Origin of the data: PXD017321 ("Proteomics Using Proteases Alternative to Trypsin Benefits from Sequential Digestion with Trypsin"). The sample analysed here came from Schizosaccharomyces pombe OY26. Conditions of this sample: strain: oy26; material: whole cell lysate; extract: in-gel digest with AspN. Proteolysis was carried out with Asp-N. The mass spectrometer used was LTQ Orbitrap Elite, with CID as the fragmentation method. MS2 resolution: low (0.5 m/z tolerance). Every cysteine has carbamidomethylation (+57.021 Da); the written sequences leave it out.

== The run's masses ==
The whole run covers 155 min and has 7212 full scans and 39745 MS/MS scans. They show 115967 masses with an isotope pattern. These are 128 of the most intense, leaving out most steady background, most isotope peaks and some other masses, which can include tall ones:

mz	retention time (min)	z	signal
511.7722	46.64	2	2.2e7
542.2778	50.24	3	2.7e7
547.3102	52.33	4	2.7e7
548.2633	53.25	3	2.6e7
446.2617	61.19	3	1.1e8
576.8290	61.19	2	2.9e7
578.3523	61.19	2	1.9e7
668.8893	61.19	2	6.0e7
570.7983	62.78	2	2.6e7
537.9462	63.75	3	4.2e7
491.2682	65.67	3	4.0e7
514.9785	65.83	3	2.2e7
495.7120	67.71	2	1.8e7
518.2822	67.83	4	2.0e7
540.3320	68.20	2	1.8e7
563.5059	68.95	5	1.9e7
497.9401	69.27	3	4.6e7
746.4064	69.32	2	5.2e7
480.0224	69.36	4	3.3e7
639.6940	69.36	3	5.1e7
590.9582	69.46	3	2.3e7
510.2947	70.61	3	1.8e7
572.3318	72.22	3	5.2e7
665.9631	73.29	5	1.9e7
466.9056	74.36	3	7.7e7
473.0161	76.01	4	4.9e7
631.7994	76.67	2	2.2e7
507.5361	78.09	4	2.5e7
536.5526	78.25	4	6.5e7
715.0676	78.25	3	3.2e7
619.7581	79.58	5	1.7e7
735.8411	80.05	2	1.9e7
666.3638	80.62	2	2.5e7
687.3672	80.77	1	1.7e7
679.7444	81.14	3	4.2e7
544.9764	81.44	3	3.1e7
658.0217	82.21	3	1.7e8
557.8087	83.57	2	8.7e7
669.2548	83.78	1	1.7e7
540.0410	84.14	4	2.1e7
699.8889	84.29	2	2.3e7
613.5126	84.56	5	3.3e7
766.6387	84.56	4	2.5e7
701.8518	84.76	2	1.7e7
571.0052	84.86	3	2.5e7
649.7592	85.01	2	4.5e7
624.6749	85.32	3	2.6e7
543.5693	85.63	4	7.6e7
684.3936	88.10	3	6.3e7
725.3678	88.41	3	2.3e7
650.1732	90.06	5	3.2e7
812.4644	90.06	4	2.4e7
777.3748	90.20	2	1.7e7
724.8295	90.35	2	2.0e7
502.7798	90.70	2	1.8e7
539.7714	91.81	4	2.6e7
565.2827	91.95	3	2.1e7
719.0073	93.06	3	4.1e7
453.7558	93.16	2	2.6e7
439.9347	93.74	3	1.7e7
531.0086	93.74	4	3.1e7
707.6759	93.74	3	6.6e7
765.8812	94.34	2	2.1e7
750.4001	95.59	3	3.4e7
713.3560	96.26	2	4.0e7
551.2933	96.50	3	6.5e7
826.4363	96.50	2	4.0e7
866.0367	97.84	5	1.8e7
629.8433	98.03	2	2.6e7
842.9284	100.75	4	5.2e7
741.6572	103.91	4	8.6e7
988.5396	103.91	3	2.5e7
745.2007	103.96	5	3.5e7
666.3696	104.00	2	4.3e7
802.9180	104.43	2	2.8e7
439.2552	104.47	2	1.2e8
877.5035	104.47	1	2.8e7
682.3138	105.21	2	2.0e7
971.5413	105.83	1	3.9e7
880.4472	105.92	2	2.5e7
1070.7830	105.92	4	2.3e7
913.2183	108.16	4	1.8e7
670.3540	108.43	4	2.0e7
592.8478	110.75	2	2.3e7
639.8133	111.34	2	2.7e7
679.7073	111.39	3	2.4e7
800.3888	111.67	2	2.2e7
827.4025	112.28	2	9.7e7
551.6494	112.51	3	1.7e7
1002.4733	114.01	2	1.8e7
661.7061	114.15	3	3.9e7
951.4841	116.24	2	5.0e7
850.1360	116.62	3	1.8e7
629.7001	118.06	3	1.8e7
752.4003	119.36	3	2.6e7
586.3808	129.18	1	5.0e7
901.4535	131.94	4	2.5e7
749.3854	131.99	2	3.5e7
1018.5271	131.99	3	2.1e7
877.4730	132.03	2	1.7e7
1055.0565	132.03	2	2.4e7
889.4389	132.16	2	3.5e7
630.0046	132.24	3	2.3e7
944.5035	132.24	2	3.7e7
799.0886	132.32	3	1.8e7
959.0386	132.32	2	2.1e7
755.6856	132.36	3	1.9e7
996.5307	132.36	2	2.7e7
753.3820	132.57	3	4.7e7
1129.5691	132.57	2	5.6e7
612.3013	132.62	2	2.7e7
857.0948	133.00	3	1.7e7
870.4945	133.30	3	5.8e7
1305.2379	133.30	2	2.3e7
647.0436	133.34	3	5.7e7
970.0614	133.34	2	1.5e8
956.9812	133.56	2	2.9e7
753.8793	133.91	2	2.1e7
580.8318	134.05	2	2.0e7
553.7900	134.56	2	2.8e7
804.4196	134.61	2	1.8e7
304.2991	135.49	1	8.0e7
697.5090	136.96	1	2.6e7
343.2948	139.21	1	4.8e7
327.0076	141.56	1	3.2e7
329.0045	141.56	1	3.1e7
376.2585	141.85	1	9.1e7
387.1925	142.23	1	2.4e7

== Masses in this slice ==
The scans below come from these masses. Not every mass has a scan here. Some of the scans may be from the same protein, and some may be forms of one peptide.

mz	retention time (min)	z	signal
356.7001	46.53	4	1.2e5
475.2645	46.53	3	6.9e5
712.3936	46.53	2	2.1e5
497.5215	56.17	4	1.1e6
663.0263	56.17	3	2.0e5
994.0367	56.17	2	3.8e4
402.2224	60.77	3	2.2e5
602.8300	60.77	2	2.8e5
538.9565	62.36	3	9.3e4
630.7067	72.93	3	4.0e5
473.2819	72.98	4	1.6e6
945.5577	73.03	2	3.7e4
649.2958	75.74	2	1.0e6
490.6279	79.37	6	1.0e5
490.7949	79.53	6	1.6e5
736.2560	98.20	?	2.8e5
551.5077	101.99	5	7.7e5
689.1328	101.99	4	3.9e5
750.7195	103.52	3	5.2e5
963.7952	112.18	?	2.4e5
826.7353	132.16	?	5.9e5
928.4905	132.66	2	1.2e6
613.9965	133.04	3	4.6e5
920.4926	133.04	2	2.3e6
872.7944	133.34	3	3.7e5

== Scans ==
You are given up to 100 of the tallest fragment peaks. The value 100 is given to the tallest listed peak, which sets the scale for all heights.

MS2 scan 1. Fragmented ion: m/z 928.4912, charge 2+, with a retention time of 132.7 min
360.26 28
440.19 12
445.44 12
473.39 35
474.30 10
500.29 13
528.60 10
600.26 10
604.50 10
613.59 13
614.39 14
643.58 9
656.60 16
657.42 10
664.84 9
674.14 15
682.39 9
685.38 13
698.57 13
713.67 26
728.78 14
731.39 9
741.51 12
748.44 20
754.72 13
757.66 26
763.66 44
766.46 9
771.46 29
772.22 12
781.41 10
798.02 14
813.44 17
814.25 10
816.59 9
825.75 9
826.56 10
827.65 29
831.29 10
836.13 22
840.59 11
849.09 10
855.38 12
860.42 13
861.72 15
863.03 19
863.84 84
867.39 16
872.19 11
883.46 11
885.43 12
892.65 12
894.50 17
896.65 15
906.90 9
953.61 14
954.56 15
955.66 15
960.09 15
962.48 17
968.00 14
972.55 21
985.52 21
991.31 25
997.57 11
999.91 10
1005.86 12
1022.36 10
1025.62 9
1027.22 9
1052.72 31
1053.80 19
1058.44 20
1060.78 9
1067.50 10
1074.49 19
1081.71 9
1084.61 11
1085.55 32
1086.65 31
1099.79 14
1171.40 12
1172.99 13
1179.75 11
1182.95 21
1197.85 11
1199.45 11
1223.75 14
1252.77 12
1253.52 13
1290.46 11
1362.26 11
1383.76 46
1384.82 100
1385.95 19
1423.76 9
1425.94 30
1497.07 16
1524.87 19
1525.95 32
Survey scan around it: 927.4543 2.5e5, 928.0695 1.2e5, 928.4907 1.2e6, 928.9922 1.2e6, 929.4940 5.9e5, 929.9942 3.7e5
Peak assignments: 643.58 y6, 771.46 y7, 1084.61 y10, 1383.76 y13, 1497.07 y14, 360.26 b3, 473.39 b4, 685.38 b6, 972.55 b9, 1085.55 b10, 1425.94 b13, 1524.87 b14, 883.46 b8-H2O, 954.56 b9-H2O, 1067.50 b10-H2O, 474.30 b4 M+1
What it could be:
1. DPM[+15.9949]IPDSEALKVLVEAL | near certain

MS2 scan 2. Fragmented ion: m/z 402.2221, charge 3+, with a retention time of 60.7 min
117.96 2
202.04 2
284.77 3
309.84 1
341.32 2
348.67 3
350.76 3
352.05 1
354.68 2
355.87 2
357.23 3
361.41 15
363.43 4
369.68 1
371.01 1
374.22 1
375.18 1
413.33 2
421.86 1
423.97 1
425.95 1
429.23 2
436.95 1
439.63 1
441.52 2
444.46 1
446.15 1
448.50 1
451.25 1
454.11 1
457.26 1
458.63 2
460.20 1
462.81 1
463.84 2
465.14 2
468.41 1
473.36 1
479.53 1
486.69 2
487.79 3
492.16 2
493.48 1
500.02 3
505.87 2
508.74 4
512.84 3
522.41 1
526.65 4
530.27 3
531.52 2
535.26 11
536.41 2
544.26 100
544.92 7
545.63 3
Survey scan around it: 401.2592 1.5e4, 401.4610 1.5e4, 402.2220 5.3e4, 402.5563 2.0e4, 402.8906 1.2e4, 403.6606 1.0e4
Peak assignments: 487.79 y9^2+, 508.74 b9^2+, 544.26 b10^2+, 535.26 b10-H2O^2+
What it could be:
1. DDKIRTISSAV | near certain

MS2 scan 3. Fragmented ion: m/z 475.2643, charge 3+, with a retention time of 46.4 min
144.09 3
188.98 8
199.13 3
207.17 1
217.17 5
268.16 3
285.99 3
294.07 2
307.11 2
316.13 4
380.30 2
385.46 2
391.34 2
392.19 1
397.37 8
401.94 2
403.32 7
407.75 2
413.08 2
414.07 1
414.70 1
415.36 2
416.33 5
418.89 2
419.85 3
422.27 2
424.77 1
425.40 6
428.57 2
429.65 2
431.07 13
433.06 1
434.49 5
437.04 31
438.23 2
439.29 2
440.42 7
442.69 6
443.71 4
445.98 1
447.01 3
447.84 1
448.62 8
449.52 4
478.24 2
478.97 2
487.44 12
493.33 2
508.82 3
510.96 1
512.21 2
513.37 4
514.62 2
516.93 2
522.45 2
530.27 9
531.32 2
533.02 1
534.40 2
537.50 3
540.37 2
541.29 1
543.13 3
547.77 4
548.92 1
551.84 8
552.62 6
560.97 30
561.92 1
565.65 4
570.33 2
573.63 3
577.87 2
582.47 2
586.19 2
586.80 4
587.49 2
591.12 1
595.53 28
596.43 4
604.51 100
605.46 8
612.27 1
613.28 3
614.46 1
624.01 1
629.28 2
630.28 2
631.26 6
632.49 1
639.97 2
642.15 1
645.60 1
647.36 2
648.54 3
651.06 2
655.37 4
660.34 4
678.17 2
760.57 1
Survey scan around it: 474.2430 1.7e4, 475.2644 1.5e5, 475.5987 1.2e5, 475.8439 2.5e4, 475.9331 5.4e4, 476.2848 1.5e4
Peak assignments: 530.27 y5, 631.26 y6, 560.97 y10^2+, 604.51 y11^2+, 595.53 y11-H2O^2+, 431.07 y12-H2O^3+, 437.04 y8^2+ or y12^3+, 487.44 y9^2+ or b9-H2O^2+, 531.32 y5 M+1
What it could be:
1. DTSFTLKTPKGTK | near certain

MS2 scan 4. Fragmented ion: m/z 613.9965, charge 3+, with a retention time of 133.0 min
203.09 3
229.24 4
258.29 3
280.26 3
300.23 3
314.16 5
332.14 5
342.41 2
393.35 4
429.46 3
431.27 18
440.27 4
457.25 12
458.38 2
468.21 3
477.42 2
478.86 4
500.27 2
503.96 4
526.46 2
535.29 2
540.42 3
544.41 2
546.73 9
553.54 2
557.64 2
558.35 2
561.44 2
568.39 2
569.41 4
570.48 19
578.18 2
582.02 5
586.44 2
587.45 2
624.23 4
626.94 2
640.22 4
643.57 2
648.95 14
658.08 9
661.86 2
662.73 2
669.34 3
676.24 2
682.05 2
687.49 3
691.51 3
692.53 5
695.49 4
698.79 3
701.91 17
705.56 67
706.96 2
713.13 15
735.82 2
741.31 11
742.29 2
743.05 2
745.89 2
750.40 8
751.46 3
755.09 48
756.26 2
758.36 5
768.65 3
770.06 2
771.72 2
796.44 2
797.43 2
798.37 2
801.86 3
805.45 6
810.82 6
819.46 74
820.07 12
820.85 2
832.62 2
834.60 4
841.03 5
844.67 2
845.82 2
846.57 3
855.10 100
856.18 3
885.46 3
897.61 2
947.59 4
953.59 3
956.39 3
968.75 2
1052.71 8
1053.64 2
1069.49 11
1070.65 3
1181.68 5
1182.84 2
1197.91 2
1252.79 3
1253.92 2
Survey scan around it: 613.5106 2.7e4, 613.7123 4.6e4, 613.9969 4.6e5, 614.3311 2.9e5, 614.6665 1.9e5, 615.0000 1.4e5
Relative to scan 1, this peptide measures about 16.00 Da lighter. Moved by the same mass: that scan's b4 to 457.25, b6 to 669.34, b9 to 956.39, b10 to 1069.49.
Peak assignments: 203.09 y2, 332.14 y3, 431.27 y4, 544.41 y5, 692.53 y13^2+, 457.25 b4, 669.34 b6, 885.46 b8, 956.39 b9, 1069.49 b10, 648.95 b12^2+, 705.56 b13^2+, 755.09 b14^2+, 819.46 b15^2+, 855.10 b16^2+, 314.16 y3-H2O, 458.38 b4 M+1, 1070.65 b10 M+1
What it could be:
1. DPMIPDSEALKVLVEAL | near certain

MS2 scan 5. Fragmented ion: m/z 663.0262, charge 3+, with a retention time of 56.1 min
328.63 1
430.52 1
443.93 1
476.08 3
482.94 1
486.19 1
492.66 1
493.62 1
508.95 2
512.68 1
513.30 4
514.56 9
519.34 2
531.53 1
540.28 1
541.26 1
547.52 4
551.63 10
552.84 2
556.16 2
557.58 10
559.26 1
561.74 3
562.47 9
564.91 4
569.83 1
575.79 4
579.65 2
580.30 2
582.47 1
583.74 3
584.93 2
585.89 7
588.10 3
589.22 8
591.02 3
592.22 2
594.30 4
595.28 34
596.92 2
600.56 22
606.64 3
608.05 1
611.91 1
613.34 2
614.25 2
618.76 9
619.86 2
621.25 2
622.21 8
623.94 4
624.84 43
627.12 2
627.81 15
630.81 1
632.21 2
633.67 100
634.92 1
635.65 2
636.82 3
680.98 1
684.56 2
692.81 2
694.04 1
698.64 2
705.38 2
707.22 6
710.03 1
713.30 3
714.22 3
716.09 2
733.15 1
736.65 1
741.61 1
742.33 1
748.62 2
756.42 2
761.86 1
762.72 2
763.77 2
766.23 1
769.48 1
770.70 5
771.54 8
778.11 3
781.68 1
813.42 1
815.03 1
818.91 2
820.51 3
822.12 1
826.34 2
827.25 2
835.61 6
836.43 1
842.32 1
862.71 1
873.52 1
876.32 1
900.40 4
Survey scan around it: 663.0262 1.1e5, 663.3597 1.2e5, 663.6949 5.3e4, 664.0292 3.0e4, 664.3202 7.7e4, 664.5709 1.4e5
Peak assignments: 624.84 y16^3+, 514.56 b13^3+, 633.67 b16^3+, 618.76 y16-H2O^3+, 557.58 b14^3+ or b9^2+, 600.56 b15^3+ or y11^2+
What it could be:
1. DVRREMVVEKGLKEEVA | near certain

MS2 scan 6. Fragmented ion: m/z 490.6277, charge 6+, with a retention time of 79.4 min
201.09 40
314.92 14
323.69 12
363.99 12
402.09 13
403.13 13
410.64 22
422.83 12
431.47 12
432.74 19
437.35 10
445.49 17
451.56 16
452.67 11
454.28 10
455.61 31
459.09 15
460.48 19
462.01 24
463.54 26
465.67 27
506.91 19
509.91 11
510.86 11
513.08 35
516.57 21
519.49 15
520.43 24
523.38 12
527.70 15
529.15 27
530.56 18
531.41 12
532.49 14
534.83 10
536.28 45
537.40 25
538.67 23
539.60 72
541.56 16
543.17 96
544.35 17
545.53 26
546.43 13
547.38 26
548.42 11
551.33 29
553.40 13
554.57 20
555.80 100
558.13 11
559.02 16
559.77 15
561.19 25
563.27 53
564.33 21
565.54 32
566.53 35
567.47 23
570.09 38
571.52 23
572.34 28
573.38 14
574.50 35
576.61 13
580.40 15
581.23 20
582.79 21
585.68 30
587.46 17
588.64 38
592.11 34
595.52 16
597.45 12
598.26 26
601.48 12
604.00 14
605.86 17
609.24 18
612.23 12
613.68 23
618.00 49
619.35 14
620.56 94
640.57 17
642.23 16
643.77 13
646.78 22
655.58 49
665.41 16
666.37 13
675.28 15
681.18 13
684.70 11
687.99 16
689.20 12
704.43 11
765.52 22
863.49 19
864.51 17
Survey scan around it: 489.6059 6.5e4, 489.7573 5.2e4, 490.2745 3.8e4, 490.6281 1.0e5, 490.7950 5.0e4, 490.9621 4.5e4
Peak assignments: 547.38 y5, 201.09 a2, 460.48 y4 or y9^2+, 548.42 y5 M+1
What it could be:
1. DIDKEVAKLLQLKNLKLGGSEVSGKKK | very likely

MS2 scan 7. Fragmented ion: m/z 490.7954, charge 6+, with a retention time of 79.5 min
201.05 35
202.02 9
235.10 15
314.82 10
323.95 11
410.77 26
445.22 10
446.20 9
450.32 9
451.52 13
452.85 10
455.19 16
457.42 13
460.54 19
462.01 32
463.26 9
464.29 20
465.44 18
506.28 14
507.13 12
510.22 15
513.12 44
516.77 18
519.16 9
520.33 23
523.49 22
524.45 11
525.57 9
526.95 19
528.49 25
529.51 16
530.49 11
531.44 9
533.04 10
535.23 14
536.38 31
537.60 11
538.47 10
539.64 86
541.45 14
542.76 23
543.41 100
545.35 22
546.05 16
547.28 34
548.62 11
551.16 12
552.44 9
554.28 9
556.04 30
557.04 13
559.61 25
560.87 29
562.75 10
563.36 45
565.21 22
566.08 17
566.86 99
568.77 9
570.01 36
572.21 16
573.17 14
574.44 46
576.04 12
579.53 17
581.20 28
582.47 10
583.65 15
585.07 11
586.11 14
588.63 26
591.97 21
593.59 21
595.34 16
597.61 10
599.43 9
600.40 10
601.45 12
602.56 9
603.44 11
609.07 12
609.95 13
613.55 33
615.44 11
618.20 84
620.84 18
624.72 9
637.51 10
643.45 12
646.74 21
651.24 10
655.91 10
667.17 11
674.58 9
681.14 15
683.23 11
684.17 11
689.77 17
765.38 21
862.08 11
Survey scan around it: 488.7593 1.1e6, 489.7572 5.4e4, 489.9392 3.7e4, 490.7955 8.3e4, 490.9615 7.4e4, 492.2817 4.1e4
Peak assignments: 547.28 y5, 563.36 b10^2+, 201.05 a2
What it could be:
1. DIDKEVAKLLQLKNLKLGGSEVSGKKK isolated at M+1 | near certain

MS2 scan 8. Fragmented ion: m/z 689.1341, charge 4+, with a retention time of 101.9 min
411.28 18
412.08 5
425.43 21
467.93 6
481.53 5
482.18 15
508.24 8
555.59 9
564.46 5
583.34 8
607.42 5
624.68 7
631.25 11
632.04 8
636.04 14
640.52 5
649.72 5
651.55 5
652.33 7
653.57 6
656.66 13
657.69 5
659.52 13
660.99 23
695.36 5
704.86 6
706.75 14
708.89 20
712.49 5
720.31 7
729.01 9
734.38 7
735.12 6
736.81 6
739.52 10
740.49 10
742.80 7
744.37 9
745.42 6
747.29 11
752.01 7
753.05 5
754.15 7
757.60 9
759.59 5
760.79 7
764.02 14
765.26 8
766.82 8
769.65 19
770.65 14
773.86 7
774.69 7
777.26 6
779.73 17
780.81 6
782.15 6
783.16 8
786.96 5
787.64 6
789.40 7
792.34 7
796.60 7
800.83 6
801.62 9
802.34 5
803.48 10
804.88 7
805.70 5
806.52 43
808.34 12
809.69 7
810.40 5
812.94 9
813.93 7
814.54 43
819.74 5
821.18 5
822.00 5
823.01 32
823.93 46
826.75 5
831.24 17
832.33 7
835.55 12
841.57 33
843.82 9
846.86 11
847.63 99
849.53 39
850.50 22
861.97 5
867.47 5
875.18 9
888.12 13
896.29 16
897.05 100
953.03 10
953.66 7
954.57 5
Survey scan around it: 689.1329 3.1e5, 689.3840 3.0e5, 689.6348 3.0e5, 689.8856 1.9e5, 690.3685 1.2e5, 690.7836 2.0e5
Peak assignments: 739.52 y7, 867.47 y8, 729.01 y13^2+, 779.73 y14^2+, 823.01 y15^2+, 953.03 y17^2+, 847.63 y22^3+, 712.49 b6, 849.53 b7, 425.43 b7^2+, 583.34 y6 or b5, 850.50 b7 M+1
What it could be:
1. DVVLREHIFSTVTEIFKRHGGVTL | near certain

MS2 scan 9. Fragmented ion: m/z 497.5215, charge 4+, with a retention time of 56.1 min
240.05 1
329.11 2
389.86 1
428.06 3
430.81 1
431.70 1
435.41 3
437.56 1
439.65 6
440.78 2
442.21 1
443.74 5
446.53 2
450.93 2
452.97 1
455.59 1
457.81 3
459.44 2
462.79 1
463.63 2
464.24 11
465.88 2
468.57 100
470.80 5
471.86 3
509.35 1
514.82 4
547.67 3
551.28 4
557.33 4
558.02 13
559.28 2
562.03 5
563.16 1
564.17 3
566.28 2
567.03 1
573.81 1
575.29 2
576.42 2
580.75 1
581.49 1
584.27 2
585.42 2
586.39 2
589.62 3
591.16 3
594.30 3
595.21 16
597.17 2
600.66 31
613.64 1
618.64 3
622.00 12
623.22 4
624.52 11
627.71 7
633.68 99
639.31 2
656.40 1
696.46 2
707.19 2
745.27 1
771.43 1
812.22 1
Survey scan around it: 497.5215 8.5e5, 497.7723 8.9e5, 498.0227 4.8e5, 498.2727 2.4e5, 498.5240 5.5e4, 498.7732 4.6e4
Peak assignments: 575.29 y5, 551.28 y10^2+, 443.74 b7^2+, 558.02 b9^2+, 622.00 b10^2+, 633.68 b16^3+, 639.31 b5-NH3, 600.66 y11^2+ or b15^3+
What it could be:
1. DVRREMVVEKGLKEEVA | near certain

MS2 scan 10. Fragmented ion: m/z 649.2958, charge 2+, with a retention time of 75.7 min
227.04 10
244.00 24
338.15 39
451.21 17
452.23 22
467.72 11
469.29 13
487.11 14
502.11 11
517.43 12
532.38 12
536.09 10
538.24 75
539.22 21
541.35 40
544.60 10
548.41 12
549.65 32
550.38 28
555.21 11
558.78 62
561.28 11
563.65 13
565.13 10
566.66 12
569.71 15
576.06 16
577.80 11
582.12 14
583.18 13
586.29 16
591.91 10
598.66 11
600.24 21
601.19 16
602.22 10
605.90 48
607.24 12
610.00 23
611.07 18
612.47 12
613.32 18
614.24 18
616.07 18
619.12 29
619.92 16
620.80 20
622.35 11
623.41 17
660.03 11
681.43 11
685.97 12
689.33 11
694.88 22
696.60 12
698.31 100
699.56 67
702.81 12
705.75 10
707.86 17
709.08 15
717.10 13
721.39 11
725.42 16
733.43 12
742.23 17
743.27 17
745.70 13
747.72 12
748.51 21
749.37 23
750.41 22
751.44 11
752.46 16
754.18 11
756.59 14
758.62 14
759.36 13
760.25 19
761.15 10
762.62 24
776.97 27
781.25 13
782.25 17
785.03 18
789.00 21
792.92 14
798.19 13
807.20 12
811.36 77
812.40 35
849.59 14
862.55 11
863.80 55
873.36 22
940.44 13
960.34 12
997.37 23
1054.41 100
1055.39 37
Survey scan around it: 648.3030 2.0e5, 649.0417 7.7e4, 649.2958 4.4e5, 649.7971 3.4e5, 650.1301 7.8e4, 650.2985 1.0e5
Peak assignments: 338.15 y2, 451.21 y3, 538.24 y4, 698.31 y5, 811.36 y6, 940.44 y7, 997.37 y8, 1054.41 y9, 591.91 y10^2+, 244.00 b2, 487.11 b5, 600.24 b6, 760.25 b7, 960.34 b9, 558.78 b10^2+, 227.04 b2-NH3, 742.23 b7-H2O, 539.22 y4 M+1, 761.15 b7 M+1, 812.40 y6 M+1, 1055.39 y9 M+1
What it could be:
1. DQGGELCSLRY | near certain

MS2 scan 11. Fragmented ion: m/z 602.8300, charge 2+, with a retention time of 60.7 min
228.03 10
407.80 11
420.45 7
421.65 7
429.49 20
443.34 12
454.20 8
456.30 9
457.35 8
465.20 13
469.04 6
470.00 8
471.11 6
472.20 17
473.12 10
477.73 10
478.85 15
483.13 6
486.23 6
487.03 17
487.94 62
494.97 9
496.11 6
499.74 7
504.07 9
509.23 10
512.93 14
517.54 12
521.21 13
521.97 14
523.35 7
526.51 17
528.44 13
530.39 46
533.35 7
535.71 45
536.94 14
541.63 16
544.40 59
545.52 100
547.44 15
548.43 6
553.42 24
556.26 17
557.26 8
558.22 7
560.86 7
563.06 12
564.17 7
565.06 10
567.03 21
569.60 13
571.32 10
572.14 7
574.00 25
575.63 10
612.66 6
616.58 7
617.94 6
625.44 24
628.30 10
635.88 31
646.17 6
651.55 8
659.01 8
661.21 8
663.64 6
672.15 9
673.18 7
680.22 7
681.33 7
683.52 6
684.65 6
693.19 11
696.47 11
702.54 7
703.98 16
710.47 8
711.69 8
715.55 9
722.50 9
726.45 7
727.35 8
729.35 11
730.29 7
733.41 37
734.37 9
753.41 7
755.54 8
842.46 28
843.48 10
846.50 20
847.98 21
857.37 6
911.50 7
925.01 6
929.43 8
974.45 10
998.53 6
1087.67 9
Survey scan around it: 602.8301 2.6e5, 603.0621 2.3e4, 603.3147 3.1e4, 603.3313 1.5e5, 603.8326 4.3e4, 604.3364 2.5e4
Peak assignments: 733.41 y7, 846.50 y8, 974.45 y9, 487.94 y9^2+, 545.52 y10^2+, 472.20 b4, 628.30 b5, 729.35 b6, 842.46 b7, 929.43 b8, 1087.67 b10, 544.40 b10^2+, 454.20 b4-H2O, 911.50 b8-H2O, 998.53 b9-H2O, 734.37 y7 M+1, 843.48 b7 M+1
What it could be:
1. DDKIRTISSAV | near certain

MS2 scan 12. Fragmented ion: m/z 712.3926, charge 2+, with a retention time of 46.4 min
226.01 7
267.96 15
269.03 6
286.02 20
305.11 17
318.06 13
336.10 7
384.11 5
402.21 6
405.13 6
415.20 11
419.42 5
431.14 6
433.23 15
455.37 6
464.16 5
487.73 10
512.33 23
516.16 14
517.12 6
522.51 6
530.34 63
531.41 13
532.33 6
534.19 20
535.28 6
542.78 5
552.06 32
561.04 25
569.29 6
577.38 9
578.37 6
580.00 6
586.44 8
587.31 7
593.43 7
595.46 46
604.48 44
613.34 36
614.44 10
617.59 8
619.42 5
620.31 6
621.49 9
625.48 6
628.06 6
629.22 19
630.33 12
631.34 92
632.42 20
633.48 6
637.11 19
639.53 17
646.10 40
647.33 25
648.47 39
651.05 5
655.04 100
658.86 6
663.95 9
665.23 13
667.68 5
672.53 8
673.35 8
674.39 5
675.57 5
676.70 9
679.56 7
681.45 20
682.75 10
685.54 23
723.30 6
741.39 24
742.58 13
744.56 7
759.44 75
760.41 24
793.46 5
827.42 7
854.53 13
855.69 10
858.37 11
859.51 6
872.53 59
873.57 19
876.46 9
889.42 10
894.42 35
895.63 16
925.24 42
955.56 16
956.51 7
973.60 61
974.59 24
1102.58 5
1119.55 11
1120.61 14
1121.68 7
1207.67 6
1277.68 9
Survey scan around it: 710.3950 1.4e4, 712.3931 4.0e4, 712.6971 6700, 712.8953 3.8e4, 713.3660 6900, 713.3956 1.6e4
The same neutral mass as scan 3, in a different charge state and at about the same time. Shared peaks include scan 3's y5, y6, y10^2+ and y11^2+.
Peak assignments: 305.11 y3, 433.23 y4, 530.34 y5, 631.34 y6, 759.44 y7, 872.53 y8, 973.60 y9, 1120.61 y10, 561.04 y10^2+, 1207.67 y11, 604.48 y11^2+, 655.04 y12^2+, 552.06 b5, 665.23 b6, 793.46 b7, 894.42 b8, 1119.55 b10, 1277.68 b12, 639.53 b12^2+, 415.20 y4-H2O, 512.33 y5-H2O, 741.39 y7-H2O, 854.53 y8-H2O, 955.56 y9-H2O, 286.02 b3-H2O, 534.19 b5-H2O, 876.46 b8-H2O, 531.41 y5 M+1, 535.28 b5-H2O M+1, 632.42 y6 M+1, 742.58 y7-H2O M+1, 760.41 y7 M+1, 873.57 y8 M+1, 974.59 y9 M+1, 1121.68 y10 M+1
What it could be:
1. DTSFTLKTPKGTK | near certain

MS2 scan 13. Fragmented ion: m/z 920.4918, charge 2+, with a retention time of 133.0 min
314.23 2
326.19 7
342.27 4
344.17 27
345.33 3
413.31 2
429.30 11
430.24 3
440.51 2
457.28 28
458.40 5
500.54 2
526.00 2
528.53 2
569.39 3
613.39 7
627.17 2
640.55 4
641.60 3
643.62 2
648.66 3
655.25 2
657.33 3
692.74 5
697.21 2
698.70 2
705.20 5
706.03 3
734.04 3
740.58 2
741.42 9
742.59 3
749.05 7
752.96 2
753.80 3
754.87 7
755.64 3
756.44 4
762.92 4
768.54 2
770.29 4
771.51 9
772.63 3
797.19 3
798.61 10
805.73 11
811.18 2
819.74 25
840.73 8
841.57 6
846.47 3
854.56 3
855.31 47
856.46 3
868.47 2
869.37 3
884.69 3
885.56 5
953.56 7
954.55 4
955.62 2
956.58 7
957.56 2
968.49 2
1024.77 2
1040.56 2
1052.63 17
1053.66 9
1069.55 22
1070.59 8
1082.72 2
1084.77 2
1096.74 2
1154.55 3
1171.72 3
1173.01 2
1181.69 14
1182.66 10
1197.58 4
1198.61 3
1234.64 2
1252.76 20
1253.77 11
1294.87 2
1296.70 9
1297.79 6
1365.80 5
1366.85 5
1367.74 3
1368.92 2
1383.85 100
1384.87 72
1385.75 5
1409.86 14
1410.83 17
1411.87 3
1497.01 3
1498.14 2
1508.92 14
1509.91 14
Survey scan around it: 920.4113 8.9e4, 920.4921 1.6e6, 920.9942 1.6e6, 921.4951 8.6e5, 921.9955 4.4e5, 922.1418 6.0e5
The same neutral mass as scan 4, in a different charge state and at about the same time. Shared peaks include scan 4's b4, b8, b9, b10, b15^2+ and b16^2+.
Peak assignments: 771.51 y7, 884.69 y8, 1084.77 y10, 1171.72 y11, 1383.85 y13, 1497.01 y14, 749.05 y14^2+, 344.17 b3, 457.28 b4, 756.44 b7, 885.56 b8, 956.58 b9, 1069.55 b10, 1197.58 b11, 1296.70 b12, 1409.86 b13, 1508.92 b14, 819.74 b15^2+, 855.31 b16^2+, 314.23 y3-H2O, 413.31 y4-H2O, 1365.80 y13-H2O, 1366.85 y13-NH3, 805.73 y15-H2O^2+, 326.19 b3-H2O, 429.30 a4, 458.40 b4 M+1, 772.63 y7 M+1, 957.56 b9 M+1, 1070.59 b10 M+1, 1198.61 b11 M+1, 1297.79 b12 M+1, 1367.74 y13-NH3 M+1, 1384.87 y13 M+1, 1498.14 y14 M+1, 1509.91 b14 M+1
What it could be:
1. DPMIPDSEALKVLVEAL | near certain

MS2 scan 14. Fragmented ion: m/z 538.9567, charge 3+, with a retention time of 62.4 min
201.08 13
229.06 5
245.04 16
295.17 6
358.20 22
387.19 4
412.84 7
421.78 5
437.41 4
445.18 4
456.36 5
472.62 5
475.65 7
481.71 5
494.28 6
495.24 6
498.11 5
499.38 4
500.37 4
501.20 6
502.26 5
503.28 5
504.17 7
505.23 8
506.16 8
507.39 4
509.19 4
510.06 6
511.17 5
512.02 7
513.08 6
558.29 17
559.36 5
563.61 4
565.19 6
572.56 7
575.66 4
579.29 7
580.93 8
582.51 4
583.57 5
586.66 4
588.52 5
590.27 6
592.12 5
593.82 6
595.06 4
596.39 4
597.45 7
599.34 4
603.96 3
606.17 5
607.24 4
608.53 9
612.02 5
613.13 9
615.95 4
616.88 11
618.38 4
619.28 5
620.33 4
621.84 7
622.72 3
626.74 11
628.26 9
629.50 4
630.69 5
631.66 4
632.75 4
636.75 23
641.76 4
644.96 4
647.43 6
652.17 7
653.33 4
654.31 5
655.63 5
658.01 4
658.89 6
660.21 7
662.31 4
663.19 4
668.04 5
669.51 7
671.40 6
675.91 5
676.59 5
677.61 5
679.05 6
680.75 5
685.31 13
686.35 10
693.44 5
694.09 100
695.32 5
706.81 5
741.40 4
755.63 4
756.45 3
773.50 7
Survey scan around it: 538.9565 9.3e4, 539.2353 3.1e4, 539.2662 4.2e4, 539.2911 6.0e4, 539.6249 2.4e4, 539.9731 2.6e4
Peak assignments: 558.29 y5, 636.75 y11^2+, 694.09 y12^2+, 229.06 b2, 628.26 b5, 201.08 a2, 685.31 y12-NH3^2+ or y12-H2O^2+, 559.36 y5 M+1
What it could be:
1. DINERITSQGNLVR | near certain

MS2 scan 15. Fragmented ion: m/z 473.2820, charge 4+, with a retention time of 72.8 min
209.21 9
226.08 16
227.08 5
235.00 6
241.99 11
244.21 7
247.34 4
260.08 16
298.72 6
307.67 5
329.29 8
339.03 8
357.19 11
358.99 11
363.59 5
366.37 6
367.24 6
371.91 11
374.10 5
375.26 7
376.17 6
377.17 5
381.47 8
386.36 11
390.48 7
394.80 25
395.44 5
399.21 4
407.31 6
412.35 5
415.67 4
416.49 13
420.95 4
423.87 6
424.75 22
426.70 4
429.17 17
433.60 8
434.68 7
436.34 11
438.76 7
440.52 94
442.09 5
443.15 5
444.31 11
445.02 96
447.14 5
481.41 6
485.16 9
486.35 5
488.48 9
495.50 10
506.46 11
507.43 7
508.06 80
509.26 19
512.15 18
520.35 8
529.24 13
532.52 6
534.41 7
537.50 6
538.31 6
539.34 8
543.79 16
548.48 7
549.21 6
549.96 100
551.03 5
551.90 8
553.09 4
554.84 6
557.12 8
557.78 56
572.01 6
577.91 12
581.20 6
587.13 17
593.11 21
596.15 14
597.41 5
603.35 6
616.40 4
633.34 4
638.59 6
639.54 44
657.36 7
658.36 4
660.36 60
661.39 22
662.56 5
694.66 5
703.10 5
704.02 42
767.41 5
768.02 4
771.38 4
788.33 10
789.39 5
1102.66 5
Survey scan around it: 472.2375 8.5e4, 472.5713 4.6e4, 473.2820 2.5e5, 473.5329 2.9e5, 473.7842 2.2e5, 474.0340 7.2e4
Peak assignments: 488.48 y4, 603.35 y5, 660.36 y6, 788.33 y7, 394.80 y7^2+, 508.06 y9^2+, 557.78 y10^2+, 767.41 y13^2+, 512.15 y13^3+, 549.96 y14^3+, 244.21 b2, 357.19 b3, 485.16 b4, 495.50 b8^2+, 1102.66 b9, 551.90 b9^2+, 226.08 b2-H2O, 329.29 a3, 661.39 y6 M+1, 789.39 y7 M+1
What it could be:
1. DKIKEYVLLKGDRSLL | near certain

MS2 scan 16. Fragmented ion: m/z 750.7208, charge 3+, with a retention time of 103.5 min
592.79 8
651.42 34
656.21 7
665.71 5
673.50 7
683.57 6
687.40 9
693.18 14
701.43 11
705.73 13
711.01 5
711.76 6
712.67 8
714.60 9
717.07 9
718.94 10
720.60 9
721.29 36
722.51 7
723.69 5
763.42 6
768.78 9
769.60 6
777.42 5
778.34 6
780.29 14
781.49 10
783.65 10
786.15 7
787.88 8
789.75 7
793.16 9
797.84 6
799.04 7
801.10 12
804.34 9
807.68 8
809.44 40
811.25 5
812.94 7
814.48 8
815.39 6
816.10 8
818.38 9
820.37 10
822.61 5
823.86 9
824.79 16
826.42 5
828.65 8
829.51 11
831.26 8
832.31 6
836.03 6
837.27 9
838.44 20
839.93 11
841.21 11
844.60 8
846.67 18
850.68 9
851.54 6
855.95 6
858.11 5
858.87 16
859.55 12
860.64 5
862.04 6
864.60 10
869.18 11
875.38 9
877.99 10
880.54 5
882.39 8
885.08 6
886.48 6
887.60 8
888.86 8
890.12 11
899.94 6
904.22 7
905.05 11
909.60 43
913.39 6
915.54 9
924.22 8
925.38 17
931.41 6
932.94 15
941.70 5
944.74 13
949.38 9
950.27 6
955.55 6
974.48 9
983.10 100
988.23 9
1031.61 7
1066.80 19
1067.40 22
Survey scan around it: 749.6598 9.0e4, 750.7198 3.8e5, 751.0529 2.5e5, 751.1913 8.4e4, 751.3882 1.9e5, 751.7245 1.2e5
Peak assignments: 846.67 y8, 651.42 y12^2+, 809.44 y15^2+, 909.60 y17^2+, 983.10 y18^2+, 949.38 b9, 944.74 b17^2+, 988.23 b18^2+, 950.27 b9 M+1
What it could be:
1. DGIFTVCGVPDDKIRTISSAV | near certain

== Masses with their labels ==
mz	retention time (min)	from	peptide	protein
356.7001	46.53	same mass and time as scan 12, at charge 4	DTSFTLKTPKGTK	hts1
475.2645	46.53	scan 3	DTSFTLKTPKGTK	hts1
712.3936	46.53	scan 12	DTSFTLKTPKGTK	hts1
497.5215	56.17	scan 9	DVRREMVVEKGLKEEVA	hts1
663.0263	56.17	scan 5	DVRREMVVEKGLKEEVA	hts1
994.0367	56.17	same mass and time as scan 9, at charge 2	DVRREMVVEKGLKEEVA	hts1
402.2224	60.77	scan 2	DDKIRTISSAV	hts1
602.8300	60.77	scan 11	DDKIRTISSAV	hts1
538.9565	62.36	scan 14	DINERITSQGNLVR	hts1
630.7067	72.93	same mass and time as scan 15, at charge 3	DKIKEYVLLKGDRSLL	hts1
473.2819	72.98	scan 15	DKIKEYVLLKGDRSLL	hts1
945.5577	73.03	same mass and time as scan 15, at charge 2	DKIKEYVLLKGDRSLL	hts1
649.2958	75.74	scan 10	DQGGELCSLRY	hts1
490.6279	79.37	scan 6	DIDKEVAKLLQLKNLKLGGSEVSGKKK	hts1
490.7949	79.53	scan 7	DIDKEVAKLLQLKNLKLGGSEVSGKKK isolated at M+1	hts1
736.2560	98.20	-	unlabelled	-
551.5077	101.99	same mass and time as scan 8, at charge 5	DVVLREHIFSTVTEIFKRHGGVTL	hts1
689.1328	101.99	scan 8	DVVLREHIFSTVTEIFKRHGGVTL	hts1
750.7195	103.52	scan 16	DGIFTVCGVPDDKIRTISSAV	hts1
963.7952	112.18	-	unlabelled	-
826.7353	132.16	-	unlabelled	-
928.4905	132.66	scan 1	DPM[+15.9949]IPDSEALKVLVEAL	hts1
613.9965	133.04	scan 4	DPMIPDSEALKVLVEAL	hts1
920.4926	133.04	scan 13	DPMIPDSEALKVLVEAL	hts1
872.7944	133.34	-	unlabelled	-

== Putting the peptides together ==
- Scans 1, 2, 3, 4, 5, 6, 7, 8, 9, 10, 11, 12, 13, 14, 15 and 16: 10 peptides of Histidine--tRNA ligase, mitochondrial (hts1, O43011). These scans cover residues 32-45, 56-95, 101-124, 151-161, 216-232, 251-271 and 281-313 of its 563 residues.